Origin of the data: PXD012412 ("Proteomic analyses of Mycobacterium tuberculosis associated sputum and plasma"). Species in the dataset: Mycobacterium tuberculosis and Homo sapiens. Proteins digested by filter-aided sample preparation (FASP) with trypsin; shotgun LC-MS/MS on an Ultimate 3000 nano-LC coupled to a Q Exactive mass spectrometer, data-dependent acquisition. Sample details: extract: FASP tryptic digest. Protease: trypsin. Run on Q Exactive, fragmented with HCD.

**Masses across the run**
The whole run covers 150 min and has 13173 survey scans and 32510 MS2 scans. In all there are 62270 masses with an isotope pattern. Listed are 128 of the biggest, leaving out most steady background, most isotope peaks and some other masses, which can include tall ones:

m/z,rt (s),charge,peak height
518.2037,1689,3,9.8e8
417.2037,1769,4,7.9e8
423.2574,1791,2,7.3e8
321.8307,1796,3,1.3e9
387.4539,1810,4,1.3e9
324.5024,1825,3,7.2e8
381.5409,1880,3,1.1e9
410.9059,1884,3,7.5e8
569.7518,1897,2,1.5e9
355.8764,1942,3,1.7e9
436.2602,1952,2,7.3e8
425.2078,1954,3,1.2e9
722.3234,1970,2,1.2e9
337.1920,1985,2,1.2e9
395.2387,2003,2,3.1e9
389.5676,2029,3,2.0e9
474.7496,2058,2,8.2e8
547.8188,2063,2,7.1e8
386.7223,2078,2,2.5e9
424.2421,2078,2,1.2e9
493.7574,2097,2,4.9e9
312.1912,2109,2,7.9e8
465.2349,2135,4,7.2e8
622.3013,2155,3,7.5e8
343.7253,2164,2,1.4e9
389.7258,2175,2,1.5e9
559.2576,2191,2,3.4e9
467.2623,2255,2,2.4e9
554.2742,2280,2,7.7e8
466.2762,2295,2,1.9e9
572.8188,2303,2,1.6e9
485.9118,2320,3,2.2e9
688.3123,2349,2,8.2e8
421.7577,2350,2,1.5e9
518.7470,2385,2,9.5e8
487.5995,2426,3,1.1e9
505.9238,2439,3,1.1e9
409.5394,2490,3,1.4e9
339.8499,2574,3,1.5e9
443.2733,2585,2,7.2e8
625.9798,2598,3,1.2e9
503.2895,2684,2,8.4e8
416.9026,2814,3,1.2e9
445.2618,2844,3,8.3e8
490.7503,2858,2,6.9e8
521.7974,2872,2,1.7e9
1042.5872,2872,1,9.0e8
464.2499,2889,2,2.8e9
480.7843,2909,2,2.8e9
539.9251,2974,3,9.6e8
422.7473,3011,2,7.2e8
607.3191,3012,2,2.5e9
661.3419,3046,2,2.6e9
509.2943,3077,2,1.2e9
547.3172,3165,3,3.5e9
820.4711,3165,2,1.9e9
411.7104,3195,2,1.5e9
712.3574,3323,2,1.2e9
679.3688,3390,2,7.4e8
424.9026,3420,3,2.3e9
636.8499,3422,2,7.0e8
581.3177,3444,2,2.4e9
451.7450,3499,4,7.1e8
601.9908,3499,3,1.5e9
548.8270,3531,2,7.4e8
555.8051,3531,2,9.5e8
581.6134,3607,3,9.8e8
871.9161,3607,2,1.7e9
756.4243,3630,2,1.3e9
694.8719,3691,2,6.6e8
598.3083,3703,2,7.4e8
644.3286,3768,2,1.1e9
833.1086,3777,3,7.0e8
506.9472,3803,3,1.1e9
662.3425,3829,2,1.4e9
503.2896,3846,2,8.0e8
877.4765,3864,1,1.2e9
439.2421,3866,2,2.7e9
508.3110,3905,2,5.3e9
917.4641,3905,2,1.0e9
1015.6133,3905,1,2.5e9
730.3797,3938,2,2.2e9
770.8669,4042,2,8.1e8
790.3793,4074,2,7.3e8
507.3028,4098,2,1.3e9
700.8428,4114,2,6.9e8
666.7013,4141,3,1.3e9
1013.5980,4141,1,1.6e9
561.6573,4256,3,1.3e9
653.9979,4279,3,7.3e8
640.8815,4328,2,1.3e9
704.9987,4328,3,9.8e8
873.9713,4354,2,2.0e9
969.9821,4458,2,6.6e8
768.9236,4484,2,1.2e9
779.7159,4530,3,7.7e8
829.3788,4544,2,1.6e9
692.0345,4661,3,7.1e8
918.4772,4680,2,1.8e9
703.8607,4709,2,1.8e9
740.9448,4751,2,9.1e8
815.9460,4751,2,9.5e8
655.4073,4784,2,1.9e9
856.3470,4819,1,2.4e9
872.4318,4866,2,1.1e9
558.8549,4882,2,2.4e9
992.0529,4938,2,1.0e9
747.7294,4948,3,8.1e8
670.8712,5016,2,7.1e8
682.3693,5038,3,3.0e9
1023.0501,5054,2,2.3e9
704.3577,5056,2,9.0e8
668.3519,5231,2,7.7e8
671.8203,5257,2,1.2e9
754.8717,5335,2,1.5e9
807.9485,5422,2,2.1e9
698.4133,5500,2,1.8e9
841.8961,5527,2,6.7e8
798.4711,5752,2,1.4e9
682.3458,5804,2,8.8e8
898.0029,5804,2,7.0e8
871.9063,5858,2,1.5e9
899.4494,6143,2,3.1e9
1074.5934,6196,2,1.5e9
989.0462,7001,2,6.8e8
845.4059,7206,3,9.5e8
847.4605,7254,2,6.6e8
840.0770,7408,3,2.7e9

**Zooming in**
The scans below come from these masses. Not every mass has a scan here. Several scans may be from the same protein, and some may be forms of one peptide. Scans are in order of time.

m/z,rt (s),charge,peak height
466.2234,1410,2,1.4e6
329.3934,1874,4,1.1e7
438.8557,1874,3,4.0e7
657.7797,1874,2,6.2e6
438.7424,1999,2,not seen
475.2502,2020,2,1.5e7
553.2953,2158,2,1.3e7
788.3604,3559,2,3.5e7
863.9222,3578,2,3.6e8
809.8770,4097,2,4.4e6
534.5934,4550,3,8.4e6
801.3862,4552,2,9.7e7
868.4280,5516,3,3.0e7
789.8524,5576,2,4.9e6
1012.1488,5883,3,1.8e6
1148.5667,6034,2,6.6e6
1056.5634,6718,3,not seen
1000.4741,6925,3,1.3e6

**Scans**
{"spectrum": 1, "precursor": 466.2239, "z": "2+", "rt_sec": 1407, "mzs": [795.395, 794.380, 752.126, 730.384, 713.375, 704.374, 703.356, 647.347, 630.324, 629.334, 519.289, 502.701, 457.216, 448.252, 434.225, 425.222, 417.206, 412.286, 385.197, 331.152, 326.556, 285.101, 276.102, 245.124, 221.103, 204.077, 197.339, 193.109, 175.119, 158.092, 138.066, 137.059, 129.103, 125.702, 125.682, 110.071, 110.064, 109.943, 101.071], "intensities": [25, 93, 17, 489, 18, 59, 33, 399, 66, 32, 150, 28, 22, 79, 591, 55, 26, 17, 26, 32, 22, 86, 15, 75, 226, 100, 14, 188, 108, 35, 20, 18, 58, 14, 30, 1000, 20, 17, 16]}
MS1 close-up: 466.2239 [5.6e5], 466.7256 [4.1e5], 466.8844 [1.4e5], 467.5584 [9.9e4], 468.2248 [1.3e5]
Best hit: HM(+15.99)QASVSR
Estimated confidence: secure
Source protein: Scavenger receptor cysteine-rich domain-containing protein DMBT1 (DMBT1, Q9UGM3)
Peak annotations: imm Q at 101.071; imm H at 110.071; y(1)-NH3 at 158.092; y(1) at 175.119; b(2)-CH4SO at 221.103; y(2)-NH3 at 245.124; M(+15.99)Q internal at 276.102; b(2) at 285.101; p-CH4SO^2 at 434.225; y(4) at 448.252; p-H2O^2 at 457.216; y(5) at 519.289; y(6)-H2O at 629.334; y(6)-NH3 at 630.324; y(6) at 647.347; y(7)-CH4SO at 730.384; y(7) at 794.380

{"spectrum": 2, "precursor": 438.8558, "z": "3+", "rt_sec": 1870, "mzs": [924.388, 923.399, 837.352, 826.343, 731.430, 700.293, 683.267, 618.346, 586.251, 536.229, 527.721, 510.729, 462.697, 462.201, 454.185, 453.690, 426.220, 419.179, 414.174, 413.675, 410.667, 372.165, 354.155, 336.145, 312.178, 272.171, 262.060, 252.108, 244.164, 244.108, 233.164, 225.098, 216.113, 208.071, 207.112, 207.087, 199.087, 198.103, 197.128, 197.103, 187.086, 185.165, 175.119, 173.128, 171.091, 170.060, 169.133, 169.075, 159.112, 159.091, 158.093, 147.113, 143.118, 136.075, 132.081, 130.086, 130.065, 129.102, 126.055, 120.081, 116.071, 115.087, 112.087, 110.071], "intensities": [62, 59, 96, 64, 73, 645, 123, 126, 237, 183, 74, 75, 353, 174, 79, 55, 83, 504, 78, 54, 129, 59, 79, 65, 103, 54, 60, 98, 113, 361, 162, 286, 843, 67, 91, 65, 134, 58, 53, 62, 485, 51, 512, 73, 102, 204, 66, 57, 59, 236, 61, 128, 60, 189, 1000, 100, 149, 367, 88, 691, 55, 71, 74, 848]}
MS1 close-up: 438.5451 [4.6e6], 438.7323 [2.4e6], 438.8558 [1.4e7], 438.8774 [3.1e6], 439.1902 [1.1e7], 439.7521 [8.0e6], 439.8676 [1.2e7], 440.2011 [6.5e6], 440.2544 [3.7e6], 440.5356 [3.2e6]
Best hit: GWFSHNC(+57.02)NHR
Estimated confidence: secure
Source protein: Scavenger receptor cysteine-rich domain-containing protein DMBT1 (DMBT1, Q9UGM3)
Peak annotations: imm H at 110.071; imm R-NH3 at 112.087; imm F at 120.081; y(1)-NH3 at 158.093; imm W at 159.091; y(1) at 175.119; SH-CO internal at 197.103; SH-H2O internal at 207.087; a(2) at 216.113; SH internal at 225.098; b(2) at 244.108; HN internal at 252.108; y(2) at 312.178; FSH-H2O internal at 354.155; FSH internal at 372.165; y(6)-NH3^2 at 410.667; y(6)^2 at 419.179; y(3) at 426.220; y(7)-H2O^2 at 453.690; y(7)-NH3^2 at 454.185; y(7)^2 at 462.697; y(8)-NH3^2 at 527.721; y(8)^2 at 536.229; y(4) at 586.251; y(5)-NH3 at 683.267; y(5) at 700.293; y(6) at 837.352; y(7) at 924.388

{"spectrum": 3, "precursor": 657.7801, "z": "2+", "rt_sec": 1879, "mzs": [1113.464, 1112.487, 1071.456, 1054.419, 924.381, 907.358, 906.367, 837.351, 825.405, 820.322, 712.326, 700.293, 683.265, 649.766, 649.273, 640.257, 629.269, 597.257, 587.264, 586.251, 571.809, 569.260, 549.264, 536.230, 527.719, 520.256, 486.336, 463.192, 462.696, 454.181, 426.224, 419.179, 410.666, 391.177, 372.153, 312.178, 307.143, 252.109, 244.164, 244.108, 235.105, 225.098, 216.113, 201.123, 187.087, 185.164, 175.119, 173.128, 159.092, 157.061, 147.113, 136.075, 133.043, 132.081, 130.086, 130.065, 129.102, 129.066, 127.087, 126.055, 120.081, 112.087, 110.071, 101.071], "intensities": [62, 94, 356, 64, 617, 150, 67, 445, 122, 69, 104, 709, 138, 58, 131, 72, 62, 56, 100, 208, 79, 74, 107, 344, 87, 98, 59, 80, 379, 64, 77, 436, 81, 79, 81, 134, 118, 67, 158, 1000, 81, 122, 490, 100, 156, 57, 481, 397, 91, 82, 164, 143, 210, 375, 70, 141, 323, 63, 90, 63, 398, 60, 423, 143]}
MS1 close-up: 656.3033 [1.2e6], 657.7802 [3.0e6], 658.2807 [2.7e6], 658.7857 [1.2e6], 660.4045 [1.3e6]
Same neutral mass as scan 2, in a different charge state and at about the same time. Shared peaks include scan 2's y(3), y(4), y(5), y(6), y(6)^2, y(7), y(7)^2 and y(8)^2.
Best hit: GWFSHNC(+57.02)NHR
Estimated confidence: secure
Source protein: Scavenger receptor cysteine-rich domain-containing protein DMBT1 (DMBT1, Q9UGM3)
Peak annotations: imm H at 110.071; imm R-NH3 at 112.087; imm F at 120.081; imm C(cam) at 133.043; imm W at 159.092; y(1) at 175.119; a(2) at 216.113; SH internal at 225.098; b(2) at 244.108; HN internal at 252.109; y(2) at 312.178; b(3) at 391.177; y(6)-NH3^2 at 410.666; y(6)^2 at 419.179; y(3) at 426.224; y(7)-NH3^2 at 454.181; y(7)^2 at 462.696; y(8)-NH3^2 at 527.719; y(8)^2 at 536.230; y(4) at 586.251; b(5)-H2O at 597.257; y(9)^2 at 629.269; p-NH3^2 at 649.273; y(5)-NH3 at 683.265; y(5) at 700.293; y(6)-NH3 at 820.322; y(6) at 837.351; y(7)-H2O at 906.367; y(7)-NH3 at 907.358; y(7) at 924.381; y(8)-NH3 at 1054.419; y(8) at 1071.456

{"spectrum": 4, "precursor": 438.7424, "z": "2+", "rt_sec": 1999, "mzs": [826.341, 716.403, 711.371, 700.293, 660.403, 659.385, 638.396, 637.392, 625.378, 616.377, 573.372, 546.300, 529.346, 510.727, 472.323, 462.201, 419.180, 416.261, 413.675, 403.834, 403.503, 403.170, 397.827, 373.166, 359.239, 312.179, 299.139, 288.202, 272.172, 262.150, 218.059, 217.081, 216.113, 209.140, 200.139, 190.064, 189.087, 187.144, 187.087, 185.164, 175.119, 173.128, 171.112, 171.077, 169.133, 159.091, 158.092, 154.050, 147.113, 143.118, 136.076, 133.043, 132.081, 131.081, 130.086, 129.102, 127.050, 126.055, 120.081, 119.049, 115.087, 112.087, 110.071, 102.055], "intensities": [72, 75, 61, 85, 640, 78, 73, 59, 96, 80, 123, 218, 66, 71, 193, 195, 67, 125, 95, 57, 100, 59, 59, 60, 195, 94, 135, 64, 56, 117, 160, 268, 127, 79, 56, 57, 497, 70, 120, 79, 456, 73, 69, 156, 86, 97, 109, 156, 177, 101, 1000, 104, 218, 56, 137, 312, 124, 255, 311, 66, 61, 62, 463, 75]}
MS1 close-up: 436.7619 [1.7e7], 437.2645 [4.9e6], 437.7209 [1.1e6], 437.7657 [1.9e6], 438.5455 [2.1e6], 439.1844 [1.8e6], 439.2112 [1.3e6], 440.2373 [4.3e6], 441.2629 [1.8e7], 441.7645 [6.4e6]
Best hit: SESTLALR
Estimated confidence: secure
Source protein: Scavenger receptor cysteine-rich domain-containing protein DMBT1 (DMBT1, Q9UGM3)
Peak annotations: imm E at 102.055; imm R-NH3 at 112.087; y(1)-NH3 at 158.092; y(1) at 175.119; a(2) at 189.087; b(2) at 217.081; y(2) at 288.202; y(3) at 359.239; y(4) at 472.323; y(5) at 573.372; y(6) at 660.403

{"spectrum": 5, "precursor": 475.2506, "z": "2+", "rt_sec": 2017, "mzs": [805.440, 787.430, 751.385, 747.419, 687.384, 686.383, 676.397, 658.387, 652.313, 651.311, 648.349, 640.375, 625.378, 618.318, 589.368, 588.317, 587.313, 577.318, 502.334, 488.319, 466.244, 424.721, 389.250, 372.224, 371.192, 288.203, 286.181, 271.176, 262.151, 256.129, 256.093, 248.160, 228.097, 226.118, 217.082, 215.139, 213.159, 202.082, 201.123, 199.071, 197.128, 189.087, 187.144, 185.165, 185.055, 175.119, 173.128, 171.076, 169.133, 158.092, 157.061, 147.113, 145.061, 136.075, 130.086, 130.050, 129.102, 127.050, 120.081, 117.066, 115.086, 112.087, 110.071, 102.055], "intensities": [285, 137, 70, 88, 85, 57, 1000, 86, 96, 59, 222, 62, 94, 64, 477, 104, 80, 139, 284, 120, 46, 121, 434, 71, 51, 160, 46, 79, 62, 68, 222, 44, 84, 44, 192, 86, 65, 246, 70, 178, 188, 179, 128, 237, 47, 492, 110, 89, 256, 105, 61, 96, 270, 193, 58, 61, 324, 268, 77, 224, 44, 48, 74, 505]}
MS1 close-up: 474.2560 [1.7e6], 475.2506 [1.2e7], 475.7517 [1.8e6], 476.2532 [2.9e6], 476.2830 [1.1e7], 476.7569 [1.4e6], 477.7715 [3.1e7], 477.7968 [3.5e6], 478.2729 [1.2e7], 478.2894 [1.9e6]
Best hit: GSESSLTLR
Estimated confidence: secure
Source protein: Scavenger receptor cysteine-rich domain-containing protein DMBT1 (DMBT1, Q9UGM3)
Peak annotations: imm E at 102.055; imm R-NH3 at 112.087; a(2) at 117.066; b(2)-H2O at 127.050; b(2) at 145.061; y(1)-NH3 at 158.092; SL-CO internal at 173.128; y(1) at 175.119; LT-CO internal at 187.144; SE-CO internal at 189.087; LT-H2O internal at 197.128; SE-H2O internal at 199.071; SL internal at 201.123; LT internal at 215.139; SE internal at 217.082; b(3)-H2O at 256.093; y(2)-NH3 at 271.176; y(5)-H2O^2 at 286.181; y(2) at 288.203; y(3)-NH3 at 372.224; y(3) at 389.250; p-H2O^2 at 466.244; y(4) at 502.334; y(5) at 589.368; y(6)-H2O at 658.387; y(6) at 676.397; y(7)-H2O at 787.430; y(7) at 805.440

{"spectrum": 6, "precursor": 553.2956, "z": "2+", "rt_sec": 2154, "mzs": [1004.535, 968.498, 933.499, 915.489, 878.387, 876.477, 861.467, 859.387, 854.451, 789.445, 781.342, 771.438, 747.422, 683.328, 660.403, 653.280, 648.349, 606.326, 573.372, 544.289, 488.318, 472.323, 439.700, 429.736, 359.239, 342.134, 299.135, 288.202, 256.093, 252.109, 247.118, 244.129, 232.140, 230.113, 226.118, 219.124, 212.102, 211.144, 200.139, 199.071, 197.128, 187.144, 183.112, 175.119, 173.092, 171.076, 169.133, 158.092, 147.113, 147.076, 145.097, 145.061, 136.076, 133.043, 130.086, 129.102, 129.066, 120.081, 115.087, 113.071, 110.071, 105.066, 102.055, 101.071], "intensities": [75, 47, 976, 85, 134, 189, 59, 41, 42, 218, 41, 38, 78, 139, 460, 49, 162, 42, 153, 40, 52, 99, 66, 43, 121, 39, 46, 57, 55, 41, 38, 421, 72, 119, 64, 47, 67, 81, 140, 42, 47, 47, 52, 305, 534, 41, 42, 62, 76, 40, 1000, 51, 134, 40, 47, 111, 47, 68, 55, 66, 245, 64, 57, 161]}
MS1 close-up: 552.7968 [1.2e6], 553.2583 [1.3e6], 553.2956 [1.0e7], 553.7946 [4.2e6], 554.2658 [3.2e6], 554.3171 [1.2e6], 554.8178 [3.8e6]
Relative to scan 4, this peptide measures about 229.11 Da heavier. Recurring here: scan 4's y(1), y(2), y(3), y(4), y(5) and y(6).
Best hit: TAGSESTLALR
Estimated confidence: secure
Source protein: Scavenger receptor cysteine-rich domain-containing protein DMBT1 (DMBT1, Q9UGM3)
Peak annotations: AG-CO internal at 101.071; imm E at 102.055; AG internal at 129.066; GS internal at 145.061; a(2) at 145.097; y(1)-NH3 at 158.092; b(2) at 173.092; y(1) at 175.119; b(3)-H2O at 212.102; b(3) at 230.113; y(2) at 288.202; b(4)-H2O at 299.135; y(3) at 359.239; y(8)-H2O^2 at 429.736; y(4) at 472.323; p-H2O^2 at 544.289; y(5) at 573.372; y(6) at 660.403; y(7)-H2O at 771.438; y(7) at 789.445; y(8) at 876.477; y(9)-H2O at 915.489; y(9) at 933.499; y(10) at 1004.535

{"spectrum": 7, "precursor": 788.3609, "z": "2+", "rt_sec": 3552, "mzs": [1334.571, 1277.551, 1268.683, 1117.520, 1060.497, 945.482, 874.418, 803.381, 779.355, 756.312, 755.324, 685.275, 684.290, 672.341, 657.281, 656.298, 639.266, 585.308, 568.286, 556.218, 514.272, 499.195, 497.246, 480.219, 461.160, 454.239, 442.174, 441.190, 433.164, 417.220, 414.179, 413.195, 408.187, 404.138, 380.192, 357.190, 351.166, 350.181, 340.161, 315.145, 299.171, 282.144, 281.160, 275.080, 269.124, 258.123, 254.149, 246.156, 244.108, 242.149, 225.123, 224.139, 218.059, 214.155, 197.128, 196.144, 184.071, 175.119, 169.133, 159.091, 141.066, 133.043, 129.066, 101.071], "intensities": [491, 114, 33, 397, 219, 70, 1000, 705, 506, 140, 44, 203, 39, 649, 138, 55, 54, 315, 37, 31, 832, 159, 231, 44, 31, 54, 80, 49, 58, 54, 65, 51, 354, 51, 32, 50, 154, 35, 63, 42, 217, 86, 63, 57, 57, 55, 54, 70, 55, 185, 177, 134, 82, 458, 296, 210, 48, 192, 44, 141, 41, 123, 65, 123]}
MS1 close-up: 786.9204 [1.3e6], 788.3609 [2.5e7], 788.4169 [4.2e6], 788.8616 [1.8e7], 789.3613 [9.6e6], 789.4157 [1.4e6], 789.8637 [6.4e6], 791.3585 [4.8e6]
Best hit: QLGC(+57.02)GWAMSAPGNAR
Estimated confidence: secure
Source protein: Scavenger receptor cysteine-rich domain-containing protein DMBT1 (DMBT1, Q9UGM3)
Peak annotations: a(1) at 101.071; imm C(cam) at 133.043; imm W at 159.091; y(1) at 175.119; a(2) at 214.155; GC(+57.02) internal at 218.059; b(2)-H2O at 224.139; b(2)-NH3 at 225.123; b(2) at 242.149; GW internal at 244.108; y(2) at 246.156; WA internal at 258.123; PGN internal at 269.124; GC(+57.02)G internal at 275.080; b(3)-H2O at 281.160; b(3)-NH3 at 282.144; b(3) at 299.171; GWA internal at 315.145; APGN internal at 340.161; C(+57.02)GW internal at 404.138; y(4) at 417.220; b(4)-H2O at 441.190; b(4)-NH3 at 442.174; GC(+57.02)GW internal at 461.160; y(5)-NH3 at 497.246; b(5)-NH3 at 499.195; y(5) at 514.272; y(6)-NH3 at 568.286; y(6) at 585.308; y(7) at 672.341; b(6)-H2O at 684.290; b(6)-NH3 at 685.275; b(7)-H2O at 755.324; b(7)-NH3 at 756.312; p-H2O^2 at 779.355; y(8) at 803.381; y(9) at 874.418; y(10) at 1060.497; y(11) at 1117.520; y(12) at 1277.551; y(13) at 1334.571

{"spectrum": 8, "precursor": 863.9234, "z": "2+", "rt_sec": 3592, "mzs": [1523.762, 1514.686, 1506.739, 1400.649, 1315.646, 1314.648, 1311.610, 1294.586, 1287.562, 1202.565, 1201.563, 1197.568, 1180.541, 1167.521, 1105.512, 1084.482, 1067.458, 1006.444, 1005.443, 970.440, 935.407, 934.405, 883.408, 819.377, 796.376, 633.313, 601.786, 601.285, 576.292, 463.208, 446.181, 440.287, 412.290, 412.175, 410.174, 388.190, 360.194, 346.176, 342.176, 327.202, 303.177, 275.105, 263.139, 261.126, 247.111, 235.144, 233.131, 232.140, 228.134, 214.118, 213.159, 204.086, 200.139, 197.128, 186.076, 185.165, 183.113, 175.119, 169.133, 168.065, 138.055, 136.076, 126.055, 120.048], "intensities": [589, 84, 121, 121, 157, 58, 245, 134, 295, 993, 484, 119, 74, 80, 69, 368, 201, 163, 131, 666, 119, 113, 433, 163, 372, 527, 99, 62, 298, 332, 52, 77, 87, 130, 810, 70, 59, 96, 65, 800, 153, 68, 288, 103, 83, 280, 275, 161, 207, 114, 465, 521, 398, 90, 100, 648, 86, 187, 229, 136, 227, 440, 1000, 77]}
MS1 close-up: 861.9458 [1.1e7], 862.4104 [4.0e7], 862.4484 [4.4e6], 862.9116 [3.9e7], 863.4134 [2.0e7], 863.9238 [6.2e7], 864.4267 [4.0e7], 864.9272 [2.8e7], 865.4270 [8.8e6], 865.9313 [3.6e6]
Best hit: unidentified

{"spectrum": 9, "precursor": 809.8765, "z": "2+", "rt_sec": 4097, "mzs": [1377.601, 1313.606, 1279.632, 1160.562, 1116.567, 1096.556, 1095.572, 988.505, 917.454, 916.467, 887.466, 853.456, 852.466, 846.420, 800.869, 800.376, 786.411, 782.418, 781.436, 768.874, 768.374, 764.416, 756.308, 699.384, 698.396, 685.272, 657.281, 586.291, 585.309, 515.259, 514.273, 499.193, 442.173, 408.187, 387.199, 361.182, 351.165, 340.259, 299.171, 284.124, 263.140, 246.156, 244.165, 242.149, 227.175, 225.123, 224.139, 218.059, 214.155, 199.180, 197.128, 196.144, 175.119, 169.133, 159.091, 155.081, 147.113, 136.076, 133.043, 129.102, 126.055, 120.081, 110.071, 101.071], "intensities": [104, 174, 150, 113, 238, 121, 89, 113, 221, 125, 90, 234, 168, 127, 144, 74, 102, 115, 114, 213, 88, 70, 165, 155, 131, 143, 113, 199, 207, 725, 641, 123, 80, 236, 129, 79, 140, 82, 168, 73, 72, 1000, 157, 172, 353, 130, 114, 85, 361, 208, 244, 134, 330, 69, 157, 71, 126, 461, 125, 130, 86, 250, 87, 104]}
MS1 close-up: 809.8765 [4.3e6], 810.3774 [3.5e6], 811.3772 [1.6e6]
Best hit: QLGC(+57.02)GWAM(+15.99)LAPGN(+0.98)AR
Estimated confidence: secure
Source protein: Scavenger receptor cysteine-rich domain-containing protein DMBT1 (DMBT1, Q9UGM3)
Peak annotations: a(1) at 101.071; imm C(cam) at 133.043; PG internal at 155.081; imm W at 159.091; y(1) at 175.119; a(2) at 214.155; GC(+57.02) internal at 218.059; b(2)-H2O at 224.139; b(2)-NH3 at 225.123; b(2) at 242.149; y(2) at 246.156; b(3) at 299.171; y(3) at 361.182; b(4)-NH3 at 442.173; b(5)-NH3 at 499.193; y(5) at 515.259; y(6) at 586.291; b(6)-NH3 at 685.272; y(7) at 699.384; b(7)-NH3 at 756.308; y(8)-CH4SO at 782.418; p-H2O^2 at 800.869; y(8) at 846.420; y(9)-CH4SO at 853.456; y(9) at 917.454; y(11)-CH4SO at 1096.556; y(11) at 1160.562; y(13)-CH4SO at 1313.606; y(13) at 1377.601

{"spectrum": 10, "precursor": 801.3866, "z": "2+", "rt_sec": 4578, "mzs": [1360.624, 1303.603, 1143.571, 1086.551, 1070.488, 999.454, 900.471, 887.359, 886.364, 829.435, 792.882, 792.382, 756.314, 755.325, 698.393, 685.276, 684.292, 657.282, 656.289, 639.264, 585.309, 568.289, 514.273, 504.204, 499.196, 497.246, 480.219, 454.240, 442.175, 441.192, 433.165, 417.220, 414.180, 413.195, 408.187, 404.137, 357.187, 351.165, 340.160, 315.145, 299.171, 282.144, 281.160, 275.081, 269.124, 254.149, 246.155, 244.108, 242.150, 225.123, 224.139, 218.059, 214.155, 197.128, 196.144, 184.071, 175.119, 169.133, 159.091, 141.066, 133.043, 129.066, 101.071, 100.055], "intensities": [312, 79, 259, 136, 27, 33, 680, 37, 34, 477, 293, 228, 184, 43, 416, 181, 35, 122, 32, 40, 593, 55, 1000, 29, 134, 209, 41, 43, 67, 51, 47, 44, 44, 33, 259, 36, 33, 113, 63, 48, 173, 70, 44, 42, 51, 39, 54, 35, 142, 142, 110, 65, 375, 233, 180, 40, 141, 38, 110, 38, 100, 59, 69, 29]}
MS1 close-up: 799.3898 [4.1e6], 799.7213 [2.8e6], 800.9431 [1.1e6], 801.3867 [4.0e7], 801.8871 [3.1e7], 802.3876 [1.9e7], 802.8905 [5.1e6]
Against scan 9, this peptide measures about 16.98 Da lighter. Recurring here: scan 9's b(2), b(3), y(1) and y(2). Moved by the same mass: that scan's y(8) to 829.435, y(9) to 900.471, y(11) to 1143.571, y(13) to 1360.624.
Best hit: QLGC(+57.02)GWAMLAPGNAR
Estimated confidence: secure
Source protein: Scavenger receptor cysteine-rich domain-containing protein DMBT1 (DMBT1, Q9UGM3)
Peak annotations: a(1) at 101.071; imm C(cam) at 133.043; imm W at 159.091; y(1) at 175.119; a(2) at 214.155; GC(+57.02) internal at 218.059; b(2)-H2O at 224.139; b(2)-NH3 at 225.123; b(2) at 242.150; GW internal at 244.108; y(2) at 246.155; PGN internal at 269.124; GC(+57.02)G internal at 275.081; b(3)-H2O at 281.160; b(3)-NH3 at 282.144; b(3) at 299.171; GWA internal at 315.145; APGN internal at 340.160; C(+57.02)GW internal at 404.137; y(4) at 417.220; b(4)-H2O at 441.192; b(4)-NH3 at 442.175; y(5)-NH3 at 497.246; b(5)-NH3 at 499.196; y(5) at 514.273; y(6) at 585.309; b(6)-H2O at 684.292; b(6)-NH3 at 685.276; y(7) at 698.393; b(7)-H2O at 755.325; b(7)-NH3 at 756.314; p-H2O^2 at 792.382; p-H2O^2 13C at 792.882; y(8) at 829.435; b(8)-H2O at 886.364; b(8)-NH3 at 887.359; y(9) at 900.471; b(9)-H2O at 999.454; b(10)-H2O at 1070.488; y(10) at 1086.551; y(11) at 1143.571; y(12) at 1303.603; y(13) at 1360.624

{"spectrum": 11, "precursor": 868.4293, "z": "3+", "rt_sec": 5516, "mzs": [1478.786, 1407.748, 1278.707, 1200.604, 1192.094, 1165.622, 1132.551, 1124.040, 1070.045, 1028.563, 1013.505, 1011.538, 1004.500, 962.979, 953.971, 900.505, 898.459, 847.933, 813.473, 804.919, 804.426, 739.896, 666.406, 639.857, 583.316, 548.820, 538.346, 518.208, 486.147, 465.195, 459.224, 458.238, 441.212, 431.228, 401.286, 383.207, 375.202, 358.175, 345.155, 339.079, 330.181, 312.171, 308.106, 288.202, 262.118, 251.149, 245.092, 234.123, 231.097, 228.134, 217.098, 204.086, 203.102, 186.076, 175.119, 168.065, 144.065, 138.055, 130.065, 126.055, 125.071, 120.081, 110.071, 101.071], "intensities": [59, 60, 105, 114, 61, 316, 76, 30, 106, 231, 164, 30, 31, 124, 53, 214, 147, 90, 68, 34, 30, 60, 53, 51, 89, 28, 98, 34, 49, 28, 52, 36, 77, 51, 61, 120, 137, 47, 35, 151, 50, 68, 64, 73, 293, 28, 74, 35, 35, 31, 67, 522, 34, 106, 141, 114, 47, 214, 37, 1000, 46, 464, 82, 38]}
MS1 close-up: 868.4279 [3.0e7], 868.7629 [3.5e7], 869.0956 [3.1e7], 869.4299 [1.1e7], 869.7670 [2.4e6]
Best hit: NIQVSHQEFSKMKQSNNEANLR isolated at M+1
Estimated confidence: uncertain
Source protein: Programmed cell death 6-interacting protein (PDCD6IP, Q8WUM4), if the peptide is right
Peak annotations: imm Q at 101.071; imm H at 110.071; imm F at 120.081; y(1) at 175.119; b(2) at 228.134; y(2) at 288.202; y(8)^2 at 459.224; y(19)^2 at 1124.040

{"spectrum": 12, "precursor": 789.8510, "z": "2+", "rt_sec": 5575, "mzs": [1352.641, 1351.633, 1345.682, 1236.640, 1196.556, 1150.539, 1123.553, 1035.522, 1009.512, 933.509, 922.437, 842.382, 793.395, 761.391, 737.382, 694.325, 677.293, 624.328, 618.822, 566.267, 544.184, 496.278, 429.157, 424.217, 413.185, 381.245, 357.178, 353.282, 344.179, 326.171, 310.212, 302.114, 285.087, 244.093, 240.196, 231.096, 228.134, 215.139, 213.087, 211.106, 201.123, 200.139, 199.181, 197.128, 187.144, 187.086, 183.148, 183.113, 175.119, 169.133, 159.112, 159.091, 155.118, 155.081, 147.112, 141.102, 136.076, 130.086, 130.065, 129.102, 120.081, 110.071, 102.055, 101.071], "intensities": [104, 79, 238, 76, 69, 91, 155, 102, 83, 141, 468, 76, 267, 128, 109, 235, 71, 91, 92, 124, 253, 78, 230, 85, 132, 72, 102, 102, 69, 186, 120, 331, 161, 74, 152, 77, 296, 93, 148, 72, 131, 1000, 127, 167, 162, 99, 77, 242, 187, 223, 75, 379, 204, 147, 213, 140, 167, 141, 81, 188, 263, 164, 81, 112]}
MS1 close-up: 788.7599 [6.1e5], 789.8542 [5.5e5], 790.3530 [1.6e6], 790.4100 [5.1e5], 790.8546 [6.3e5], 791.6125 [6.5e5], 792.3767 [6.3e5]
Best hit: C(+39.99)VWDIEVQNNYR
Estimated confidence: favoured
Source protein: Scavenger receptor cysteine-rich domain-containing protein DMBT1 (DMBT1, Q9UGM3), if the peptide is right
Peak annotations: imm Q at 101.071; imm E at 102.055; imm Y at 136.076; imm W at 159.091; y(1) at 175.119; EVQ internal at 357.178; b(3) at 429.157; b(4) at 544.184; y(4) at 566.267; y(5)-NH3 at 677.293; y(5) at 694.325; y(6) at 793.395; y(7) at 922.437; y(8) at 1035.522; y(9) at 1150.539

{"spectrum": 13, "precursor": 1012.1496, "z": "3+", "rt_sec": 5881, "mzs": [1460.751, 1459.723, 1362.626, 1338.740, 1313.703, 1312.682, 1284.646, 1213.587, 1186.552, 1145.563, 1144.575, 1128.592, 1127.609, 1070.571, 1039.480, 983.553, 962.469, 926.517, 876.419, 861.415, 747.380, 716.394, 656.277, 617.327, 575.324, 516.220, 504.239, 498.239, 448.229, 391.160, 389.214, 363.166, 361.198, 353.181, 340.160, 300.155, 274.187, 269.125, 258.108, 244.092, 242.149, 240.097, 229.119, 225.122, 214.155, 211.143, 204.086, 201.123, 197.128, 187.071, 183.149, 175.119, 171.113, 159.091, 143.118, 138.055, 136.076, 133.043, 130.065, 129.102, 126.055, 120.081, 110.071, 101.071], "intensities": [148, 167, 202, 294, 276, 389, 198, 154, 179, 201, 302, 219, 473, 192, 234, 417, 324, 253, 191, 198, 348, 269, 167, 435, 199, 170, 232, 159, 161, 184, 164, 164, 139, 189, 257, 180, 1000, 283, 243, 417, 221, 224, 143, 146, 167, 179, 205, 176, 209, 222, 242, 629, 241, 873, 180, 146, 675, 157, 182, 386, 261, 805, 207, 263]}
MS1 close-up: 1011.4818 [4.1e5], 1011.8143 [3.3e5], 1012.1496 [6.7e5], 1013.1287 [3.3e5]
Best hit: QLGC(+57.02)GWAM(+15.99)SAPGN(+0.98)ARFGQGSGPIVLDDVR isolated at M+1
Estimated confidence: outside chance
Next best: QLGC(+57.02)GWAM(+15.99)SAPGNARFGQGSGPIVLDDVR isolated at M+2 [outside chance]; Q(+0.98)LGC(+57.02)GWAM(+15.99)SAPGNARFGQGSGPIVLDDVR isolated at M+1 [outside chance]
Source protein: Scavenger receptor cysteine-rich domain-containing protein DMBT1 (DMBT1, Q9UGM3)
Peak annotations, taking the likeliest candidate: a(1) at 101.071; imm F at 120.081; imm C(cam) at 133.043; LG-CO internal at 143.118; imm W at 159.091; LG internal at 171.113; y(1) at 175.119; PI-CO internal at 183.149; N(+0.98)A internal at 187.071; LD-CO internal at 201.123; PI internal at 211.143; a(2) at 214.155; b(2)-NH3 at 225.122; LD internal at 229.119; b(2) at 242.149; GN(+0.98)A internal at 244.092; y(2) at 274.187; y(5)-H2O^2 at 300.155; RFG internal at 361.198; y(3) at 389.214; y(4) at 504.239; b(5) at 516.220; y(5) at 617.327; y(6) at 716.394; y(8) at 926.517; y(9) at 983.553; y(10) at 1070.571; y(11) at 1127.609; y(13) at 1312.682

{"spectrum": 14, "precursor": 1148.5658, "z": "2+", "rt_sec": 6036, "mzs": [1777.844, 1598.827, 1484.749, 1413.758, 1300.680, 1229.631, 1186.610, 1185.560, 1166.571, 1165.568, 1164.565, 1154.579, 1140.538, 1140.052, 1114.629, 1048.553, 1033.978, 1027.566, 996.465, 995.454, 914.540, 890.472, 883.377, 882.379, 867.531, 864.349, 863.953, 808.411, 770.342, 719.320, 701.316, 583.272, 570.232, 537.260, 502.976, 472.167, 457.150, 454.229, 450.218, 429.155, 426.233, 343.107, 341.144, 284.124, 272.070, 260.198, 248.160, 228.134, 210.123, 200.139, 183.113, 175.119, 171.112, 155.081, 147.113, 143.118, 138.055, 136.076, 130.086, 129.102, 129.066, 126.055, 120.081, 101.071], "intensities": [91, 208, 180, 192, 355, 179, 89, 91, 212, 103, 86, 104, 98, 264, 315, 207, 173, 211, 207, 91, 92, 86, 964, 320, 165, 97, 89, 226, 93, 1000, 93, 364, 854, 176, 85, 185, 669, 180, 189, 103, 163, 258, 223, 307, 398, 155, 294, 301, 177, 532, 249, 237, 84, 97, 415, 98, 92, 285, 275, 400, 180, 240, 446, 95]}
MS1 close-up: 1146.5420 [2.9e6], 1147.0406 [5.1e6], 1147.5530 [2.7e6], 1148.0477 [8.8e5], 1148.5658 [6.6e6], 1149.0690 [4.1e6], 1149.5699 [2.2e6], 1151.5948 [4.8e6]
Best hit: (-17.03)-QC(+57.02)ANLQNAIADAEQRGELALK
Estimated confidence: secure
Source protein: Keratin, type II cytoskeletal 5 (KRT5, P13647) (or a close relative), a common contaminant
Peak annotations: imm Q at 101.071; y(1)-H2O at 129.102; y(1)-NH3 at 130.086; y(1) at 147.113; y(2) at 260.198; b(2) at 272.070; b(3) at 343.107; a(4) at 429.155; b(4) at 457.150; b(5) at 570.232; y(16)^2 at 863.953; b(8) at 883.377; y(8) at 914.540; b(9) at 996.465; y(10) at 1114.629; p-NH3^2 at 1140.052; y(11) at 1229.631; y(12) at 1300.680; y(13) at 1413.758; y(15) at 1598.827

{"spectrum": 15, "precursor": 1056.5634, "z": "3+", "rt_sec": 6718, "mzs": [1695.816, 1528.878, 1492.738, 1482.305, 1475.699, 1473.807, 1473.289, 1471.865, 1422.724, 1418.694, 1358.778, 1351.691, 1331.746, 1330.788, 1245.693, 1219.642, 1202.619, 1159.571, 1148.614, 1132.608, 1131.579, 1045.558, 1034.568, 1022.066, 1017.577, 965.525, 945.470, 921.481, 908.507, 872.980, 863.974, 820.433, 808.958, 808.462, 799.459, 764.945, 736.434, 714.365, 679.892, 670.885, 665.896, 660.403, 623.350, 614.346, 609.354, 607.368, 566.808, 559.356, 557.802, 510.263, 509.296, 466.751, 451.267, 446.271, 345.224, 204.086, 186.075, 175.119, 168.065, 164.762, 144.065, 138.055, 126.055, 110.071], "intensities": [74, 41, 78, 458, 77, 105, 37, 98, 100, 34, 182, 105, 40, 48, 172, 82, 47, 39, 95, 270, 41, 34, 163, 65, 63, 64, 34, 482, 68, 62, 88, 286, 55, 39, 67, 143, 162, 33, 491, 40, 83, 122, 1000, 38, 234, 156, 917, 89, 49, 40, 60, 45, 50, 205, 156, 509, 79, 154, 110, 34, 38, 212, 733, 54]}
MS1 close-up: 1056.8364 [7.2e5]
Best hit: no confident match

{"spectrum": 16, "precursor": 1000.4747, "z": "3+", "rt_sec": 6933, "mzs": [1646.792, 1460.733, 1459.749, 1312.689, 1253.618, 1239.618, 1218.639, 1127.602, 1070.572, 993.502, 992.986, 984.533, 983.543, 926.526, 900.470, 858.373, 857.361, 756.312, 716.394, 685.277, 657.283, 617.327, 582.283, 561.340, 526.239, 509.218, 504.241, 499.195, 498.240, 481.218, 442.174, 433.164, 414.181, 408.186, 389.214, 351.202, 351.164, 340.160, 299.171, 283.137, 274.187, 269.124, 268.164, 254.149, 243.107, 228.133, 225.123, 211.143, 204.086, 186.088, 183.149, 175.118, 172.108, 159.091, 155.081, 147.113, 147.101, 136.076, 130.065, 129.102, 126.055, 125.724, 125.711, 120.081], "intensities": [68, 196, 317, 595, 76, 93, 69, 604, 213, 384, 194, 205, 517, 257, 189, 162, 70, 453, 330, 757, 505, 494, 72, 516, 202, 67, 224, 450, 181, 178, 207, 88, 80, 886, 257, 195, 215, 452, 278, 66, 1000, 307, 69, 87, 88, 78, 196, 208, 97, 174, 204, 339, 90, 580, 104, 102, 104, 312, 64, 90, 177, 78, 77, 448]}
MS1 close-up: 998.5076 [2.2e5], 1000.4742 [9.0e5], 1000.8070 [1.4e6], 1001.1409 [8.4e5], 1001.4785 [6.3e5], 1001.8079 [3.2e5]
Best hit: (-17.03)-QLGC(+57.02)GWAMSAPGNARFGQGSGPIVLDDVR
Estimated confidence: secure
Source protein: Scavenger receptor cysteine-rich domain-containing protein DMBT1 (DMBT1, Q9UGM3)
Peak annotations: imm F at 120.081; PG internal at 155.081; imm W at 159.091; y(1) at 175.118; PI-CO internal at 183.149; NA internal at 186.088; PI internal at 211.143; b(2) at 225.123; GNA internal at 243.107; a(3) at 254.149; GPI internal at 268.164; PGN internal at 269.124; y(2) at 274.187; APGN internal at 340.160; y(3) at 389.214; a(4) at 414.181; b(4) at 442.174; b(5) at 499.195; y(4) at 504.241; y(5) at 617.327; a(6) at 657.283; b(6) at 685.277; y(6) at 716.394; b(7) at 756.312; y(8) at 926.526; y(9) at 983.543; y(10) at 1070.572; y(11) at 1127.602; y(13) at 1312.689; y(14) at 1459.749

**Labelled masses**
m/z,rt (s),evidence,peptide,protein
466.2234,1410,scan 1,HM(+15.99)QASVSR,DMBT1
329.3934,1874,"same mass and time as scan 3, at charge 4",GWFSHNC(+57.02)NHR,DMBT1
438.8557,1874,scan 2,GWFSHNC(+57.02)NHR,DMBT1
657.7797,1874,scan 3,GWFSHNC(+57.02)NHR,DMBT1
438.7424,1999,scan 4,SESTLALR,DMBT1
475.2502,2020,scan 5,GSESSLTLR,DMBT1
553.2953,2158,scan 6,TAGSESTLALR,DMBT1
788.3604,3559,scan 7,QLGC(+57.02)GWAMSAPGNAR,DMBT1
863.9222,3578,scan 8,unlabelled,-
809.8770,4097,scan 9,QLGC(+57.02)GWAM(+15.99)LAPGN(+0.98)AR,DMBT1
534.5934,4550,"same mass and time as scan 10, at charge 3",QLGC(+57.02)GWAMLAPGNAR,DMBT1
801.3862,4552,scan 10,QLGC(+57.02)GWAMLAPGNAR,DMBT1
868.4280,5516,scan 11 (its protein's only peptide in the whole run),NIQVSHQEFSKMKQSNNEANLR isolated at M+1 (uncertain),"PDCD6IP, if the peptide is right (rests on one peptide)"
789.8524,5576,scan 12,C(+39.99)VWDIEVQNNYR (uncertain),"DMBT1, if the peptide is right"
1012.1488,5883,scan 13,QLGC(+57.02)GWAM(+15.99)SAPGN(+0.98)ARFGQGSGPIVLDDVR isolated at M+1 (uncertain),DMBT1
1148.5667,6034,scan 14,(-17.03)-QC(+57.02)ANLQNAIADAEQRGELALK,"KRT5 (or a close relative), a contaminant"
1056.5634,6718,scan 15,unlabelled,-
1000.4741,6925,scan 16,(-17.03)-QLGC(+57.02)GWAMSAPGNARFGQGSGPIVLDDVR,DMBT1

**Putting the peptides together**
- Scans 1, 2, 3, 4, 5, 6, 7, 9, 10, 13 and 16: 8 peptides of Scavenger receptor cysteine-rich domain-containing protein DMBT1 (DMBT1, Q9UGM3). These scans cover residues 534-548, 726-734, 1033-1061, 1500-1510, 1969-1978 and 2131-2138 of its 2413 residues. Scan 12 may belong here too.